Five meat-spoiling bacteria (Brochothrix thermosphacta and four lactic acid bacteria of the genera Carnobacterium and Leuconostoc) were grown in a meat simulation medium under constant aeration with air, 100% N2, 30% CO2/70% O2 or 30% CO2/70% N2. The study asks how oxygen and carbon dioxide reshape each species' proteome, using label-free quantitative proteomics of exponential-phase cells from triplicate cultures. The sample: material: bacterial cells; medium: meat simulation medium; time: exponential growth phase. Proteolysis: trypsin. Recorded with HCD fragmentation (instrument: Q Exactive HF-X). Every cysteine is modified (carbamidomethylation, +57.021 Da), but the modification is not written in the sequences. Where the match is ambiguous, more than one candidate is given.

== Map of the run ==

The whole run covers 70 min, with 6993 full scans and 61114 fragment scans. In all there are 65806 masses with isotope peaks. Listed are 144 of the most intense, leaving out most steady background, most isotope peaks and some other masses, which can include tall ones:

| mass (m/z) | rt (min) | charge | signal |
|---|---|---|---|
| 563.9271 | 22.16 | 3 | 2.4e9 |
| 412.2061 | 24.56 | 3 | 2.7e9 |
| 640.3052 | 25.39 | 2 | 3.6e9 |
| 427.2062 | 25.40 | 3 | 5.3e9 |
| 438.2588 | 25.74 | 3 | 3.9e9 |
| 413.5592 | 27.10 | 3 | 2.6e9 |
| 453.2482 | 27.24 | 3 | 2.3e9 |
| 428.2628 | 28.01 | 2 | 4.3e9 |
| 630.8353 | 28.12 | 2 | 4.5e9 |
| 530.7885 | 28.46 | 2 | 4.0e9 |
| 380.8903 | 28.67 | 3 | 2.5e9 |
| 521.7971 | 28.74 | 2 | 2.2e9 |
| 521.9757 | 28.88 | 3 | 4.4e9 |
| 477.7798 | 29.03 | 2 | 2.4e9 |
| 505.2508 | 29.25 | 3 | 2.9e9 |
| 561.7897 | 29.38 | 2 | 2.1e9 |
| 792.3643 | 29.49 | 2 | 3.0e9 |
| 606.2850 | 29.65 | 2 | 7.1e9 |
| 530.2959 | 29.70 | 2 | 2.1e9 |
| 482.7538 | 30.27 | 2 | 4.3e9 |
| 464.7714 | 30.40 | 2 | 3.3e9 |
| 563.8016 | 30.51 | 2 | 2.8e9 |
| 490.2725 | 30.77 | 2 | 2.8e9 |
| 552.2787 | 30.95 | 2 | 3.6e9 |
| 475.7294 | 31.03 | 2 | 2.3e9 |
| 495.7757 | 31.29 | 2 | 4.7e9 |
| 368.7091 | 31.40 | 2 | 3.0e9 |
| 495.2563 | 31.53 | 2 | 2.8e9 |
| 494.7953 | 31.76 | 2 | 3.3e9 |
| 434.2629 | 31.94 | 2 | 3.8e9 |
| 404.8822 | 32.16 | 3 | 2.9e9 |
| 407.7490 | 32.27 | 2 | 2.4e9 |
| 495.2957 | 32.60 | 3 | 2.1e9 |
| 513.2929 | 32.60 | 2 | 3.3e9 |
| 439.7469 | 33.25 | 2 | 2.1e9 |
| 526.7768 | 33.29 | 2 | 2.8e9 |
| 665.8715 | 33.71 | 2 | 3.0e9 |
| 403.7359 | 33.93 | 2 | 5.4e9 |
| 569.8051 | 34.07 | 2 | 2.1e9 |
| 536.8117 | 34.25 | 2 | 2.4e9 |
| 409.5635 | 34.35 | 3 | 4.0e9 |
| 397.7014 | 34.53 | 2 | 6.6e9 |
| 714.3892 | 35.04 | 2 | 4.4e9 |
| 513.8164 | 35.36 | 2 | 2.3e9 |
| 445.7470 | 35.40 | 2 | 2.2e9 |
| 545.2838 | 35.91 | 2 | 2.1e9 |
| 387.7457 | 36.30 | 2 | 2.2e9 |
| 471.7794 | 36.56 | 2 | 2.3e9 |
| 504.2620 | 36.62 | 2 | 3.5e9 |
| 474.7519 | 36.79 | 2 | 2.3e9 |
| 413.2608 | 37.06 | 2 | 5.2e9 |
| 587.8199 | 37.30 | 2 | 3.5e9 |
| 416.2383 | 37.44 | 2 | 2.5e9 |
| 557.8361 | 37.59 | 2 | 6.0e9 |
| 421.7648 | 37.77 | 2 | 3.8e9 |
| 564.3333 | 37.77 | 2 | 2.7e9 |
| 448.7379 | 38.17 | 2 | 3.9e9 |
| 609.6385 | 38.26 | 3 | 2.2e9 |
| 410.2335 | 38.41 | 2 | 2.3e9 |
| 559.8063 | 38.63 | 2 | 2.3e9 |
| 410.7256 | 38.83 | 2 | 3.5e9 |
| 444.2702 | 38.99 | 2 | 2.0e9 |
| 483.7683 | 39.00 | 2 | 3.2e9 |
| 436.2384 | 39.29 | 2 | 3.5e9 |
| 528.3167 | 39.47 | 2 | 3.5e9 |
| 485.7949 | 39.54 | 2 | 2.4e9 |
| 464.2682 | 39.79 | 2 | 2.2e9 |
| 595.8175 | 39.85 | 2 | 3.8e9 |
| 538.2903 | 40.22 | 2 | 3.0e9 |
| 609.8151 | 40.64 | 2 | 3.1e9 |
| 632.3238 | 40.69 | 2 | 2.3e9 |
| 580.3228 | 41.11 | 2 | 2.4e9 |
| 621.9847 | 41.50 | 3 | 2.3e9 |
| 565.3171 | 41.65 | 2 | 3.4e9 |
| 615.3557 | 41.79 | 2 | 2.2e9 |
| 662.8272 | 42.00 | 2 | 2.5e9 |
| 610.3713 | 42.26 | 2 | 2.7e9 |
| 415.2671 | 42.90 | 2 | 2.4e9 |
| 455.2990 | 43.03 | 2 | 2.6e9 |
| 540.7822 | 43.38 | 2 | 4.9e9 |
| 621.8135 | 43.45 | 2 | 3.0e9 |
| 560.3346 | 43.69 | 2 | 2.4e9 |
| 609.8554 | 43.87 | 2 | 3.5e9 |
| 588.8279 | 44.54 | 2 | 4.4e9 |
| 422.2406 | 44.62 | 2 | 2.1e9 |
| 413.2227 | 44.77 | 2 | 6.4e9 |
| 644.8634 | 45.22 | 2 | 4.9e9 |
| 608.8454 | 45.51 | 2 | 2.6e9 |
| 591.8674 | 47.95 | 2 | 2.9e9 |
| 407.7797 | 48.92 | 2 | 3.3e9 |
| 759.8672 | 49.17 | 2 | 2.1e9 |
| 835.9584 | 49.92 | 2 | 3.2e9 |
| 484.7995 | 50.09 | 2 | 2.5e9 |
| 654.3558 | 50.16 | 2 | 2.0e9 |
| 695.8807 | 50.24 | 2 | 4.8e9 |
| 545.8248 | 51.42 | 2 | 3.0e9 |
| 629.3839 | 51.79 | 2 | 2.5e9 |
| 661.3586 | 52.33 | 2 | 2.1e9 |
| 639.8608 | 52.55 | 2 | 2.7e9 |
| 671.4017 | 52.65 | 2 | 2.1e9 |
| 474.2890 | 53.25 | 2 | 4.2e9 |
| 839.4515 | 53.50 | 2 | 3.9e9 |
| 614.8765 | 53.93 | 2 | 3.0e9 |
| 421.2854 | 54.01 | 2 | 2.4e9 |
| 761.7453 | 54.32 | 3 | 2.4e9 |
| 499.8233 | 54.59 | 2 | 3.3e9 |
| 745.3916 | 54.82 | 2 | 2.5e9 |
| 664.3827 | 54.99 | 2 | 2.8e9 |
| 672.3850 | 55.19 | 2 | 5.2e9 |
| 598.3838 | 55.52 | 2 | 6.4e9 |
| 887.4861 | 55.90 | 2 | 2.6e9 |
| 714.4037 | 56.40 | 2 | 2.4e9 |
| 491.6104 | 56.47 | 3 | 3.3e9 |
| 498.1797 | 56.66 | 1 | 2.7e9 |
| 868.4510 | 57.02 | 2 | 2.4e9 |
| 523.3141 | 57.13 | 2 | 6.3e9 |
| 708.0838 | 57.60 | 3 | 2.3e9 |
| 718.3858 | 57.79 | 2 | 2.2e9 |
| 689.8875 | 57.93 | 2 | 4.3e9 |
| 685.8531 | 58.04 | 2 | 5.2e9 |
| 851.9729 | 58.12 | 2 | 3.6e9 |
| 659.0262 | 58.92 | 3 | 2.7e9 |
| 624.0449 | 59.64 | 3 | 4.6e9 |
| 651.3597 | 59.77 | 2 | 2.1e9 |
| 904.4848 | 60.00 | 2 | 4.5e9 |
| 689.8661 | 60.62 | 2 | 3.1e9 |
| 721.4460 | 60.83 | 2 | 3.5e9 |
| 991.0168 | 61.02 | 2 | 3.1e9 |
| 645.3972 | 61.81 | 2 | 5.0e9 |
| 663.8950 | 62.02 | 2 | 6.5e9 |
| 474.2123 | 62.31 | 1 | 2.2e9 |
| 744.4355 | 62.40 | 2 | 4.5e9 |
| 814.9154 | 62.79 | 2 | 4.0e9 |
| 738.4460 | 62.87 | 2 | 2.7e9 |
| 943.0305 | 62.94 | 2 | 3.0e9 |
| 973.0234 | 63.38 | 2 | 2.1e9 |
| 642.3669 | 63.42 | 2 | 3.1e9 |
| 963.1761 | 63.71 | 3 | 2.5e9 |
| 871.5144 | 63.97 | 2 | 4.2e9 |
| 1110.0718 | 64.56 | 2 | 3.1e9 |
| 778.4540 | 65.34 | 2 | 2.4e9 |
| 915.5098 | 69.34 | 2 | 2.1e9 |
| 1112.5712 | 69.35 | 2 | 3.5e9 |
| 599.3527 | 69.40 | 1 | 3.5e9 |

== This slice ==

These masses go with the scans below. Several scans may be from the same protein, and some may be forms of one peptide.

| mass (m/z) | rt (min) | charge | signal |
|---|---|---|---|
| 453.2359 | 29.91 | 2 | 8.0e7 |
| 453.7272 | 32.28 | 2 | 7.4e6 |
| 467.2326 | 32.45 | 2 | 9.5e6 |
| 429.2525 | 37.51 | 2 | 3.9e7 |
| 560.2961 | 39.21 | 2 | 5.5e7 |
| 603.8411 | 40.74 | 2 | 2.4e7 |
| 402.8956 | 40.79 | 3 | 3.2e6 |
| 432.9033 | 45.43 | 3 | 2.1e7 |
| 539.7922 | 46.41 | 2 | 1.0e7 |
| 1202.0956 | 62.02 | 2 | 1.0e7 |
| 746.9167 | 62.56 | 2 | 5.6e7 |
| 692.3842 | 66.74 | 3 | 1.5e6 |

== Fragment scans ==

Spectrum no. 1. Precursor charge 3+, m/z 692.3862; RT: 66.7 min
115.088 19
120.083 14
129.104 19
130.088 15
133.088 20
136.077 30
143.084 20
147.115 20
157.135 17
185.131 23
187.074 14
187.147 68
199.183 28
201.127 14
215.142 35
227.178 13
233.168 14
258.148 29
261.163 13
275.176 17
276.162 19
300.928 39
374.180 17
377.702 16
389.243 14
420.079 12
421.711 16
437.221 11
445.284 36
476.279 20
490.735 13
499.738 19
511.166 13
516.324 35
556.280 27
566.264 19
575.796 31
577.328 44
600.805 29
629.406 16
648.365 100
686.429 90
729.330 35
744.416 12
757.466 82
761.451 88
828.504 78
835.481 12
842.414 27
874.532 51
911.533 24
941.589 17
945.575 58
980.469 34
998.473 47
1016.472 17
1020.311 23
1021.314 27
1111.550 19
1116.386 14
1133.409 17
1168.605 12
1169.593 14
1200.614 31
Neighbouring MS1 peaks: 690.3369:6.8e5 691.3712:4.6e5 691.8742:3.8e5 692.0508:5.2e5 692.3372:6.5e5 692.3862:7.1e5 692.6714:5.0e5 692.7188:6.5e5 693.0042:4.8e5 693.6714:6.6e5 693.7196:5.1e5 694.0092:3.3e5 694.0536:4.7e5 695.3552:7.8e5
Call: DLHAEYLSSIALIATSIEK via the M+1 peak, 0.99
Protein: Adenylosuccinate lyase (CKN69_01630, A0A7Z8D2Q6)
Peak annotations:
129.104	y1-H2O
130.088	y1-NH3
136.077	immonium Y
147.115	y1
157.135	internal IA-CO
185.131	internal IA
199.183	internal LI-CO
201.127	a2
227.178	internal LI
258.148	y2-H2O
276.162	y2
389.243	y3
421.711	b7++
437.221	b4
476.279	y4
499.738	b9-H2O++
556.280	b10-H2O++
566.264	b5
577.328	y5
600.805	b11++
648.365	y6
729.330	b6
744.416	y7-NH3
761.451	y7
842.414	b7
874.532	y8
945.575	y9
998.473	b9-H2O
1016.472	b9
1111.550	b10-H2O
1200.614	b11

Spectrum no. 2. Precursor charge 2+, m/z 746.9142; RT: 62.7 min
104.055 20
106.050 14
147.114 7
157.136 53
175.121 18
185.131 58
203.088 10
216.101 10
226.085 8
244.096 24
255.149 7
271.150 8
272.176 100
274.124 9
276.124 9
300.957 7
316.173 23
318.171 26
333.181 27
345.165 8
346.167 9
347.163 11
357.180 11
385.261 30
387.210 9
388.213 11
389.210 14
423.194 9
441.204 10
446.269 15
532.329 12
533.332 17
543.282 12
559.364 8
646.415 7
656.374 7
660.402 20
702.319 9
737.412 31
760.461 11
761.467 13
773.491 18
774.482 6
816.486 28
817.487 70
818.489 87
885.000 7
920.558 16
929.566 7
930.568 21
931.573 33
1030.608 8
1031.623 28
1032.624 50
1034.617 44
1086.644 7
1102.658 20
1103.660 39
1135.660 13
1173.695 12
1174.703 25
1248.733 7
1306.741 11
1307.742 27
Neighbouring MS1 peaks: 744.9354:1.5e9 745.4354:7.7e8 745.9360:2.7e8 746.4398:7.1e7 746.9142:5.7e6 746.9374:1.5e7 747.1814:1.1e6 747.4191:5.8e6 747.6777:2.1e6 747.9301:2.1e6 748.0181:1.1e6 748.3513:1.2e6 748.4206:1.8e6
Call: QDLTNFLTIIGEK via the M+1 peak, 0.99
Protein: Adenylosuccinate lyase (CKN69_01630, A0A7Z8D2Q6)
Peak annotations:
147.114	y1
216.101	a2
226.085	b2-H2O
244.096	b2
333.181	y3
357.180	b3
441.204	b4-NH3
446.269	y4
660.402	y6
702.319	b6-NH3
737.412	precursor-H2O++
773.491	y7
920.558	y8
1135.660	y10
1248.733	y11

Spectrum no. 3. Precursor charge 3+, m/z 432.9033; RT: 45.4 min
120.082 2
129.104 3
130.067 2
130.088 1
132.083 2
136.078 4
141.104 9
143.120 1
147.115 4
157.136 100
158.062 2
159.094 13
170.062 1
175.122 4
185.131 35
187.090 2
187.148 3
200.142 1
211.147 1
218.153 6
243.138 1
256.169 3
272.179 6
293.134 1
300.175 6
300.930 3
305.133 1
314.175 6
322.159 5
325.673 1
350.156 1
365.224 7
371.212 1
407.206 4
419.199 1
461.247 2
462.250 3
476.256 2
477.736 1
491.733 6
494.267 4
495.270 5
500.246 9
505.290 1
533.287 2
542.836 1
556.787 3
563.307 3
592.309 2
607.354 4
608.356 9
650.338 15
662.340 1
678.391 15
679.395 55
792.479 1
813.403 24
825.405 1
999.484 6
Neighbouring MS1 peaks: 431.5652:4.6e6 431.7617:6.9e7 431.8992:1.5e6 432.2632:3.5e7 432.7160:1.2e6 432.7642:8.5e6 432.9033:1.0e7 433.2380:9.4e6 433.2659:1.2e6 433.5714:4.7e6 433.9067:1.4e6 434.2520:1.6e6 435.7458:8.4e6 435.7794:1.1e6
Call: LALWYSEMKR, 0.99
Protein: Adenylosuccinate lyase (CKN69_01630, A0A7Z8D2Q6)
Peak annotations:
136.078	immonium Y
157.136	a2
159.094	immonium W
175.122	y1
185.131	b2
272.179	internal LW-CO
300.175	internal LW
322.159	internal WY-CO
325.673	y5++
350.156	internal WY
371.212	internal ALW
407.206	y6++
491.733	y7-NH3++
500.246	y7++
556.787	y8++
563.307	y4
592.309	y9++
650.338	y5
813.403	y6
999.484	y7

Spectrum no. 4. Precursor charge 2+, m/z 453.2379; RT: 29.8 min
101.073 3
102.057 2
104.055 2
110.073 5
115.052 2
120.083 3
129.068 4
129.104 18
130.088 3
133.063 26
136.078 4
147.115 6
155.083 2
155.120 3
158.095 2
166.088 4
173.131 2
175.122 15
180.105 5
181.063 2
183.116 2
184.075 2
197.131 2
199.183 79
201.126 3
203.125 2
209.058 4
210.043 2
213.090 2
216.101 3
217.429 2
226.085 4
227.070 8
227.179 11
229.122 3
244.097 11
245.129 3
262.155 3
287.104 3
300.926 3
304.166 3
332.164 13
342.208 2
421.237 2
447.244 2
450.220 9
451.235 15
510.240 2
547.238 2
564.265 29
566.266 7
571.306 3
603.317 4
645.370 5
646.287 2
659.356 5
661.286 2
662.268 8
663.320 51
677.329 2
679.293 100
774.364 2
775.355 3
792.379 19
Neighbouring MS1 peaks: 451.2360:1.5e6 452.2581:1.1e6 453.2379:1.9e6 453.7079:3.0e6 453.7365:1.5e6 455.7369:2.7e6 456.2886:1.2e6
Call: LIDNGMSR, 0.99
Protein: Adenylosuccinate lyase (CKN69_01630, A0A7Z8D2Q6)
Peak annotations:
104.055	immonium M
158.095	y1-NH3
175.122	y1
199.183	a2
201.126	internal ID-CO
227.179	b2
229.122	internal ID
245.129	y2-NH3
262.155	y2
287.104	internal DNG
342.208	b3
450.220	y4
547.238	y5-NH3
564.265	y5
661.286	y6-H2O
662.268	y6-NH3
679.293	y6
774.364	y7-H2O
775.355	y7-NH3
792.379	y7

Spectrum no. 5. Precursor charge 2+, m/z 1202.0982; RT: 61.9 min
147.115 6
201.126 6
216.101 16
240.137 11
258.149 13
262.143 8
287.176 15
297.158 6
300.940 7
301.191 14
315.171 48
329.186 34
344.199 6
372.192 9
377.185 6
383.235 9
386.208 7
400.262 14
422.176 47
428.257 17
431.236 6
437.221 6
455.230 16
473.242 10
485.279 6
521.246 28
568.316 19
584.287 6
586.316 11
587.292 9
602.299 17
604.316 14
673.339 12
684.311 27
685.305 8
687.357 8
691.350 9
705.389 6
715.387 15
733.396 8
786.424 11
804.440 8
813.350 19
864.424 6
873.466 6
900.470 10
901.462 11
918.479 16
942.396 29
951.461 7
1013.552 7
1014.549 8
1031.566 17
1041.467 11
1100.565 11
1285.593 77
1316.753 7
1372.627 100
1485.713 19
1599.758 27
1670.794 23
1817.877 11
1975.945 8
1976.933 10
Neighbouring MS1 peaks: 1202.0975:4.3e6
Call: ISGAVGTFANISPFVEEYVCDK, 0.99
Protein: Adenylosuccinate lyase (CKN69_01630, A0A7Z8D2Q6)
Peak annotations:
147.115	y1
201.126	b2
216.101	internal SGA
240.137	b3-H2O
258.149	b3
262.143	y2
297.158	internal NIS-H2O
301.191	a4
315.171	internal NIS
329.186	b4
344.199	internal PFV
377.185	internal GTFA
386.208	internal ANIS
400.262	a5
422.176	y3
428.257	b5
431.236	internal SPFV
473.242	internal PFVE
485.279	b6
521.246	y4
568.316	b7-H2O
684.311	y5
715.387	b8-H2O
733.396	b8
786.424	b9-H2O
804.440	b9
813.350	y6
900.470	b10-H2O
901.462	b10-NH3
918.479	b10
942.396	y7
1013.552	b11-H2O
1014.549	b11-H2O isotope
1031.566	b11
1041.467	y8
1285.593	y10
1372.627	y11
1485.713	y12
1599.758	y13
1670.794	y14
1817.877	y15
1975.945	y17
1976.933	y17 isotope

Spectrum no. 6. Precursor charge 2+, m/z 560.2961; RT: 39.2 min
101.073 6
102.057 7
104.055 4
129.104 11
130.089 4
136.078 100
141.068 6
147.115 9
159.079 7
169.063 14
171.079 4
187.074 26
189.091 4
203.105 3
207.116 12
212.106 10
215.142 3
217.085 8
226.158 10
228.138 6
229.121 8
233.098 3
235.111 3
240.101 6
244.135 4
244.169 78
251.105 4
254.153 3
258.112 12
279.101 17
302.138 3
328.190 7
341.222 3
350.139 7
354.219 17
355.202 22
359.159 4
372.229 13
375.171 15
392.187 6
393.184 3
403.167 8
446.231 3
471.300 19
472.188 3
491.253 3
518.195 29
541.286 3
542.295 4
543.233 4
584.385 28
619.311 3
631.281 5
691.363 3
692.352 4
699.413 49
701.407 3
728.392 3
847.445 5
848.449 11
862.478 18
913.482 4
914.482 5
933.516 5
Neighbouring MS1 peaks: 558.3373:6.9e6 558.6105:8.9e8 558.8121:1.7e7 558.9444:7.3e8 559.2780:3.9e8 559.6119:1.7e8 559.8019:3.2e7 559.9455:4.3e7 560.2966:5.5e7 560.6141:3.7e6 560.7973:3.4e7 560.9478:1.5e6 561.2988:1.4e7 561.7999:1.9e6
Call: EGAYDLVQPK, 0.99
Protein: Adenylosuccinate lyase (CKN69_01630, A0A7Z8D2Q6)
Peak annotations:
101.073	immonium Q
102.057	a1
129.104	y1-H2O
130.089	y1-NH3
136.078	immonium Y
147.115	y1
159.079	a2
169.063	b2-H2O
187.074	b2
207.116	internal AY-CO
226.158	y2-H2O
228.138	internal VQ
229.121	internal DL
235.111	internal AY
240.101	b3-H2O
244.169	y2
251.105	internal YD-CO
258.112	b3
279.101	internal YD
328.190	internal DLV
341.222	internal LVQ
350.139	internal AYD
354.219	y3-H2O
355.202	y3-NH3
372.229	y3
392.187	internal YDL
403.167	b4-H2O
471.300	y4
518.195	b5-H2O
584.385	y5
631.281	b6-H2O
699.413	y6
862.478	y7
933.516	y8

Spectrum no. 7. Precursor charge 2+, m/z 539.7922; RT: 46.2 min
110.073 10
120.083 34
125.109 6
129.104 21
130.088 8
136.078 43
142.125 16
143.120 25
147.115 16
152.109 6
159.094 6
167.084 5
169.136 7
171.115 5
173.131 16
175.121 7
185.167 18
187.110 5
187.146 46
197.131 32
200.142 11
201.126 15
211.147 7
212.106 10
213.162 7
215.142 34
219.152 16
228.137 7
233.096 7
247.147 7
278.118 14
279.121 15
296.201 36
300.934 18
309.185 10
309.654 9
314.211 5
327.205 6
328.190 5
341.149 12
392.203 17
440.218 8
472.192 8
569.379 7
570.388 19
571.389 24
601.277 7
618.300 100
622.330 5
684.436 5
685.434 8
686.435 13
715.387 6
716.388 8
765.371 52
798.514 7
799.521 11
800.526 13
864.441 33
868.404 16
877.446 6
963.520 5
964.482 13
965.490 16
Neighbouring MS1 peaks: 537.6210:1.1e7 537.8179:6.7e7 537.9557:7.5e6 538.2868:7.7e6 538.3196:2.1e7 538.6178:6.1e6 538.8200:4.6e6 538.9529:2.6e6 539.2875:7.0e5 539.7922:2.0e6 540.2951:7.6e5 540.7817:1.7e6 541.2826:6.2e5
Call: LTVFPENMK, 0.99
Protein: Adenylosuccinate lyase (CKN69_01630, A0A7Z8D2Q6)
Peak annotations:
120.083	immonium F
129.104	y1-H2O
130.088	y1-NH3
147.115	y1
173.131	internal TV-CO
187.146	a2
197.131	b2-H2O
201.126	internal TV
215.142	b2
219.152	internal VF-CO
247.147	internal VF
296.201	b3-H2O
309.654	y5++
314.211	b3
341.149	internal PEN
392.203	y3
472.192	internal PENM
601.277	y5-NH3
618.300	y5
765.371	y6
864.441	y7
965.490	y8

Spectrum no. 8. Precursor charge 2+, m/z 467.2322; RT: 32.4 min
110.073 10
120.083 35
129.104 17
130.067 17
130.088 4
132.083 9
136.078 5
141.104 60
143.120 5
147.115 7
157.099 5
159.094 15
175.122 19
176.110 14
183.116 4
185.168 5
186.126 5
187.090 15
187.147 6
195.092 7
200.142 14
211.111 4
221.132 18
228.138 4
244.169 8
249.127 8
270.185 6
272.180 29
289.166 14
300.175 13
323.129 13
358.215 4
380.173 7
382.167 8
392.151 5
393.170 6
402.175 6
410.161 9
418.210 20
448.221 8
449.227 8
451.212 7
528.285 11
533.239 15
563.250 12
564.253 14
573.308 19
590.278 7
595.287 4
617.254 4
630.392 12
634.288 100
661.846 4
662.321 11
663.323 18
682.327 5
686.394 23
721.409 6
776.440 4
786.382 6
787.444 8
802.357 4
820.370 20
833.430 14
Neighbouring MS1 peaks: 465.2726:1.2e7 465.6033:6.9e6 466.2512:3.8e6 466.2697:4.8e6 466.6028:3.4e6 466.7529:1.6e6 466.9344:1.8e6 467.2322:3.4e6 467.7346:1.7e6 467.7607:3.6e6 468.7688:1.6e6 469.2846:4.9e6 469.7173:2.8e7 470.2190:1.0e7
Call: LWTDENR, 0.65; IWTDENR, 0.35
Mass alone cannot separate the I and L versions.
Protein: Adenylosuccinate lyase (CKN69_01630, A0A7Z8D2Q6)
Peak annotations for the first candidate:
159.094	immonium W
175.122	y1
272.180	a2
289.166	y2
300.175	b2
402.175	y6-NH3++
418.210	y3
533.239	y4
634.288	y5
802.357	y6-H2O
820.370	y6

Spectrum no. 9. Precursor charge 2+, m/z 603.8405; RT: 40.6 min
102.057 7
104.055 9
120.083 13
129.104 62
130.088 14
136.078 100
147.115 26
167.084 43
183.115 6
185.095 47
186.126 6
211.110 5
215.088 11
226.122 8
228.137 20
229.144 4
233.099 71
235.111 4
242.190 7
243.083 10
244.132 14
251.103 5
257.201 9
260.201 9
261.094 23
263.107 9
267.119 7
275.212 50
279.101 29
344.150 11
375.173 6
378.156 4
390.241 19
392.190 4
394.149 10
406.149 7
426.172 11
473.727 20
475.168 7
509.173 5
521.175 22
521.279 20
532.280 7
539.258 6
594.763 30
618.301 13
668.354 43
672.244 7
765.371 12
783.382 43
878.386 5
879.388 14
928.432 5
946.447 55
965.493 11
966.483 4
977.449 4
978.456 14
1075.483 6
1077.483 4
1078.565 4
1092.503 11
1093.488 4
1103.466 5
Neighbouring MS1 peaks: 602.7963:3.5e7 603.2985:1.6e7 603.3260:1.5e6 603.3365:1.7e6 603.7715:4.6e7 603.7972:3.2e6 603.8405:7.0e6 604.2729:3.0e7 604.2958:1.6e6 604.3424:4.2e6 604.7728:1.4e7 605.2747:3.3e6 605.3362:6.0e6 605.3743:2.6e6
Relative to scan 7, the neutral mass is about 128.10 Da heavier. The peaks in common include scan 7's y1, y5, y6 and y8.
Call: KLTVFPENMK, 0.90
Protein: Adenylosuccinate lyase (CKN69_01630, A0A7Z8D2Q6)
Peak annotations:
102.057	immonium E
104.055	immonium M
120.083	immonium F
129.104	y1-H2O
130.088	y1-NH3
147.115	y1
242.190	b2
375.173	y3-NH3
618.301	y5
765.371	y6
965.493	y8
Likely interfering peptide: EMYDFMDKK (2+), giving b2 261.094, y2 275.212, y3 390.241, y4 521.279, y5 668.354, y6 783.382, y7 946.447

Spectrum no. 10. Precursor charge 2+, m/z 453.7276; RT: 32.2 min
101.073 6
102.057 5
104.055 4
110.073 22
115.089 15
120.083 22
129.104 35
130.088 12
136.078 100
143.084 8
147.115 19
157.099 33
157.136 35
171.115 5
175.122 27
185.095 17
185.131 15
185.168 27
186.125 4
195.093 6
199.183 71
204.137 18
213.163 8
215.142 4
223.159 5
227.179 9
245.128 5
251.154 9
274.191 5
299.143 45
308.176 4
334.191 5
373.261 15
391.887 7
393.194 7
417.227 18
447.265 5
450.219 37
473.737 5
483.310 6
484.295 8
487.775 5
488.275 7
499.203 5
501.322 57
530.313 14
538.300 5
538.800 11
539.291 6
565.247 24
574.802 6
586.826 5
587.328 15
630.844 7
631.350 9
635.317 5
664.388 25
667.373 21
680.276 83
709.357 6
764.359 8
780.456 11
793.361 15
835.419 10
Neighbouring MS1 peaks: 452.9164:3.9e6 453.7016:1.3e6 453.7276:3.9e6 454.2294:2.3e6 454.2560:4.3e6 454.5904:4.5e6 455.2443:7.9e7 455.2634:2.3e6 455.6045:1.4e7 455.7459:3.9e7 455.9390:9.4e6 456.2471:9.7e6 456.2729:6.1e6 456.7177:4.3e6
Against scan 4, this peptide measures about 0.98 Da heavier. Shared peaks include scan 4's b2, y1 and y4. Shifted by that mass: scan 4's y5 to 565.247, y6 to 680.276, y7 to 793.361.
Call: LIDN[Deamidated]GMSR, 0.99
Protein: Adenylosuccinate lyase (CKN69_01630, A0A7Z8D2Q6)
Peak annotations:
104.055	immonium M
175.122	y1
199.183	a2
227.179	b2
245.128	y2-NH3
393.194	y3
450.219	y4
565.247	y5
680.276	y6
793.361	y7

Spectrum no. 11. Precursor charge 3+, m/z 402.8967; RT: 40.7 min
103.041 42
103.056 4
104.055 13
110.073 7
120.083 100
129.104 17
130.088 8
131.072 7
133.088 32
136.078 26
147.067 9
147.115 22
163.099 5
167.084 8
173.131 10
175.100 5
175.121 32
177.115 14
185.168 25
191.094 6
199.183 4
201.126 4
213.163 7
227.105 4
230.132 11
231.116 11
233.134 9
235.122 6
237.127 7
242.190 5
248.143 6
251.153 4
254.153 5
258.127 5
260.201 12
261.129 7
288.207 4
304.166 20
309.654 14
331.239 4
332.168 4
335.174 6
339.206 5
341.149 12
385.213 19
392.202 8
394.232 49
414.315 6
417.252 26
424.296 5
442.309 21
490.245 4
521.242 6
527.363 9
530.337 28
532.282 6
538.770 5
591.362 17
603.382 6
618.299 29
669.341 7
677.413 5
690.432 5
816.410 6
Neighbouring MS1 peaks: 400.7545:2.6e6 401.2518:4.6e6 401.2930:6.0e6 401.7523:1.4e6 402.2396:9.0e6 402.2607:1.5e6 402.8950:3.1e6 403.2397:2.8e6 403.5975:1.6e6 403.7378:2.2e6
The same neutral mass as scan 9, in a different charge state and at about the same time. Shared peaks include that scan's b2, y1 and y5.
Call: KLTVFPENMK, 0.99
Protein: Adenylosuccinate lyase (CKN69_01630, A0A7Z8D2Q6)
Peak annotations:
104.055	immonium M
120.083	immonium F
129.104	y1-H2O
130.088	y1-NH3
147.115	y1
242.190	b2
261.129	y2-NH3
309.654	y5++
341.149	internal PEN
392.202	y3
414.315	a4
424.296	b4-H2O
442.309	b4
521.242	y4
618.299	y5

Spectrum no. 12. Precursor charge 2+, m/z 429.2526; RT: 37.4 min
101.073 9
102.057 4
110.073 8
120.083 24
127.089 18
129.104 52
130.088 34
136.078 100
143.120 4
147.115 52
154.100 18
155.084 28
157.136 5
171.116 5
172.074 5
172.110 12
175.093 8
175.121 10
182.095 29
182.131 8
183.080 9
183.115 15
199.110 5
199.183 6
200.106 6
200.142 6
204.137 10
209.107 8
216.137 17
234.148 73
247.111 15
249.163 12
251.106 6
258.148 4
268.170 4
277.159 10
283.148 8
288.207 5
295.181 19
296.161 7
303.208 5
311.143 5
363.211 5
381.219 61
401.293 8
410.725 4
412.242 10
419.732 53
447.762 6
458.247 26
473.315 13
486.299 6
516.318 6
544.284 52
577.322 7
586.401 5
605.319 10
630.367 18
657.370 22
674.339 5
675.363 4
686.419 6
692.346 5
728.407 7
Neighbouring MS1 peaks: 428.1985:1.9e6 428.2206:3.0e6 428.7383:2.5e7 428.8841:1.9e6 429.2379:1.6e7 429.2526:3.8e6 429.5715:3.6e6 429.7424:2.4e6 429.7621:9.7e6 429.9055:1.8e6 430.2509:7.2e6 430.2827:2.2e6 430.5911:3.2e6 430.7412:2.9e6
Call: QVNDLLR, 0.90
Protein: Adenylosuccinate lyase (CKN69_01630, A0A7Z8D2Q6)
Peak annotations:
101.073	a1
175.121	y1
200.142	a2
288.207	y2
401.293	y3
516.318	y4
630.367	y5
Likely interfering peptide: QALYFSK (2+), giving y1 147.115, b2 200.106, y2 234.148, y3 381.219, y4 544.284, y5 657.370, y6 728.407

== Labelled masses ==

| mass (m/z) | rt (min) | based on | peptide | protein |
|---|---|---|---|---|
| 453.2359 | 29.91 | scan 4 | LIDNGMSR | Adenylosuccinate lyase (A0A7Z8D2Q6) |
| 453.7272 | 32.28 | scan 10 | LIDN[Deamidated]GMSR | Adenylosuccinate lyase (A0A7Z8D2Q6) |
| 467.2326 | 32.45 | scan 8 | LWTDENR (I or L uncertain) | Adenylosuccinate lyase (A0A7Z8D2Q6) |
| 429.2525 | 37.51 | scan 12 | QVNDLLR | Adenylosuccinate lyase (A0A7Z8D2Q6) |
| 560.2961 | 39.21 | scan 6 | EGAYDLVQPK | Adenylosuccinate lyase (A0A7Z8D2Q6) |
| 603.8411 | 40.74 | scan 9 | KLTVFPENMK | Adenylosuccinate lyase (A0A7Z8D2Q6) |
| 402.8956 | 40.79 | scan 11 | KLTVFPENMK | Adenylosuccinate lyase (A0A7Z8D2Q6) |
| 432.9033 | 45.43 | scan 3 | LALWYSEMKR | Adenylosuccinate lyase (A0A7Z8D2Q6) |
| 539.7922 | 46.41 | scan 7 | LTVFPENMK | Adenylosuccinate lyase (A0A7Z8D2Q6) |
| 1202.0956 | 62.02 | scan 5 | ISGAVGTFANISPFVEEYVCDK | Adenylosuccinate lyase (A0A7Z8D2Q6) |
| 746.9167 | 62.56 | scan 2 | QDLTNFLTIIGEK via the M+1 peak | Adenylosuccinate lyase (A0A7Z8D2Q6) |
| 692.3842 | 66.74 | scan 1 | DLHAEYLSSIALIATSIEK via the M+1 peak | Adenylosuccinate lyase (A0A7Z8D2Q6) |

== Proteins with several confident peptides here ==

- Scans 1, 2, 3, 4, 5, 6, 7, 8, 9, 10, 11 and 12: 10 peptides of Adenylosuccinate lyase (CKN69_01630, A0A7Z8D2Q6). These scans cover residues 13-19, 108-127, 154-163, 180-201, 217-235, 333-342 and 361-378 of its 432 residues.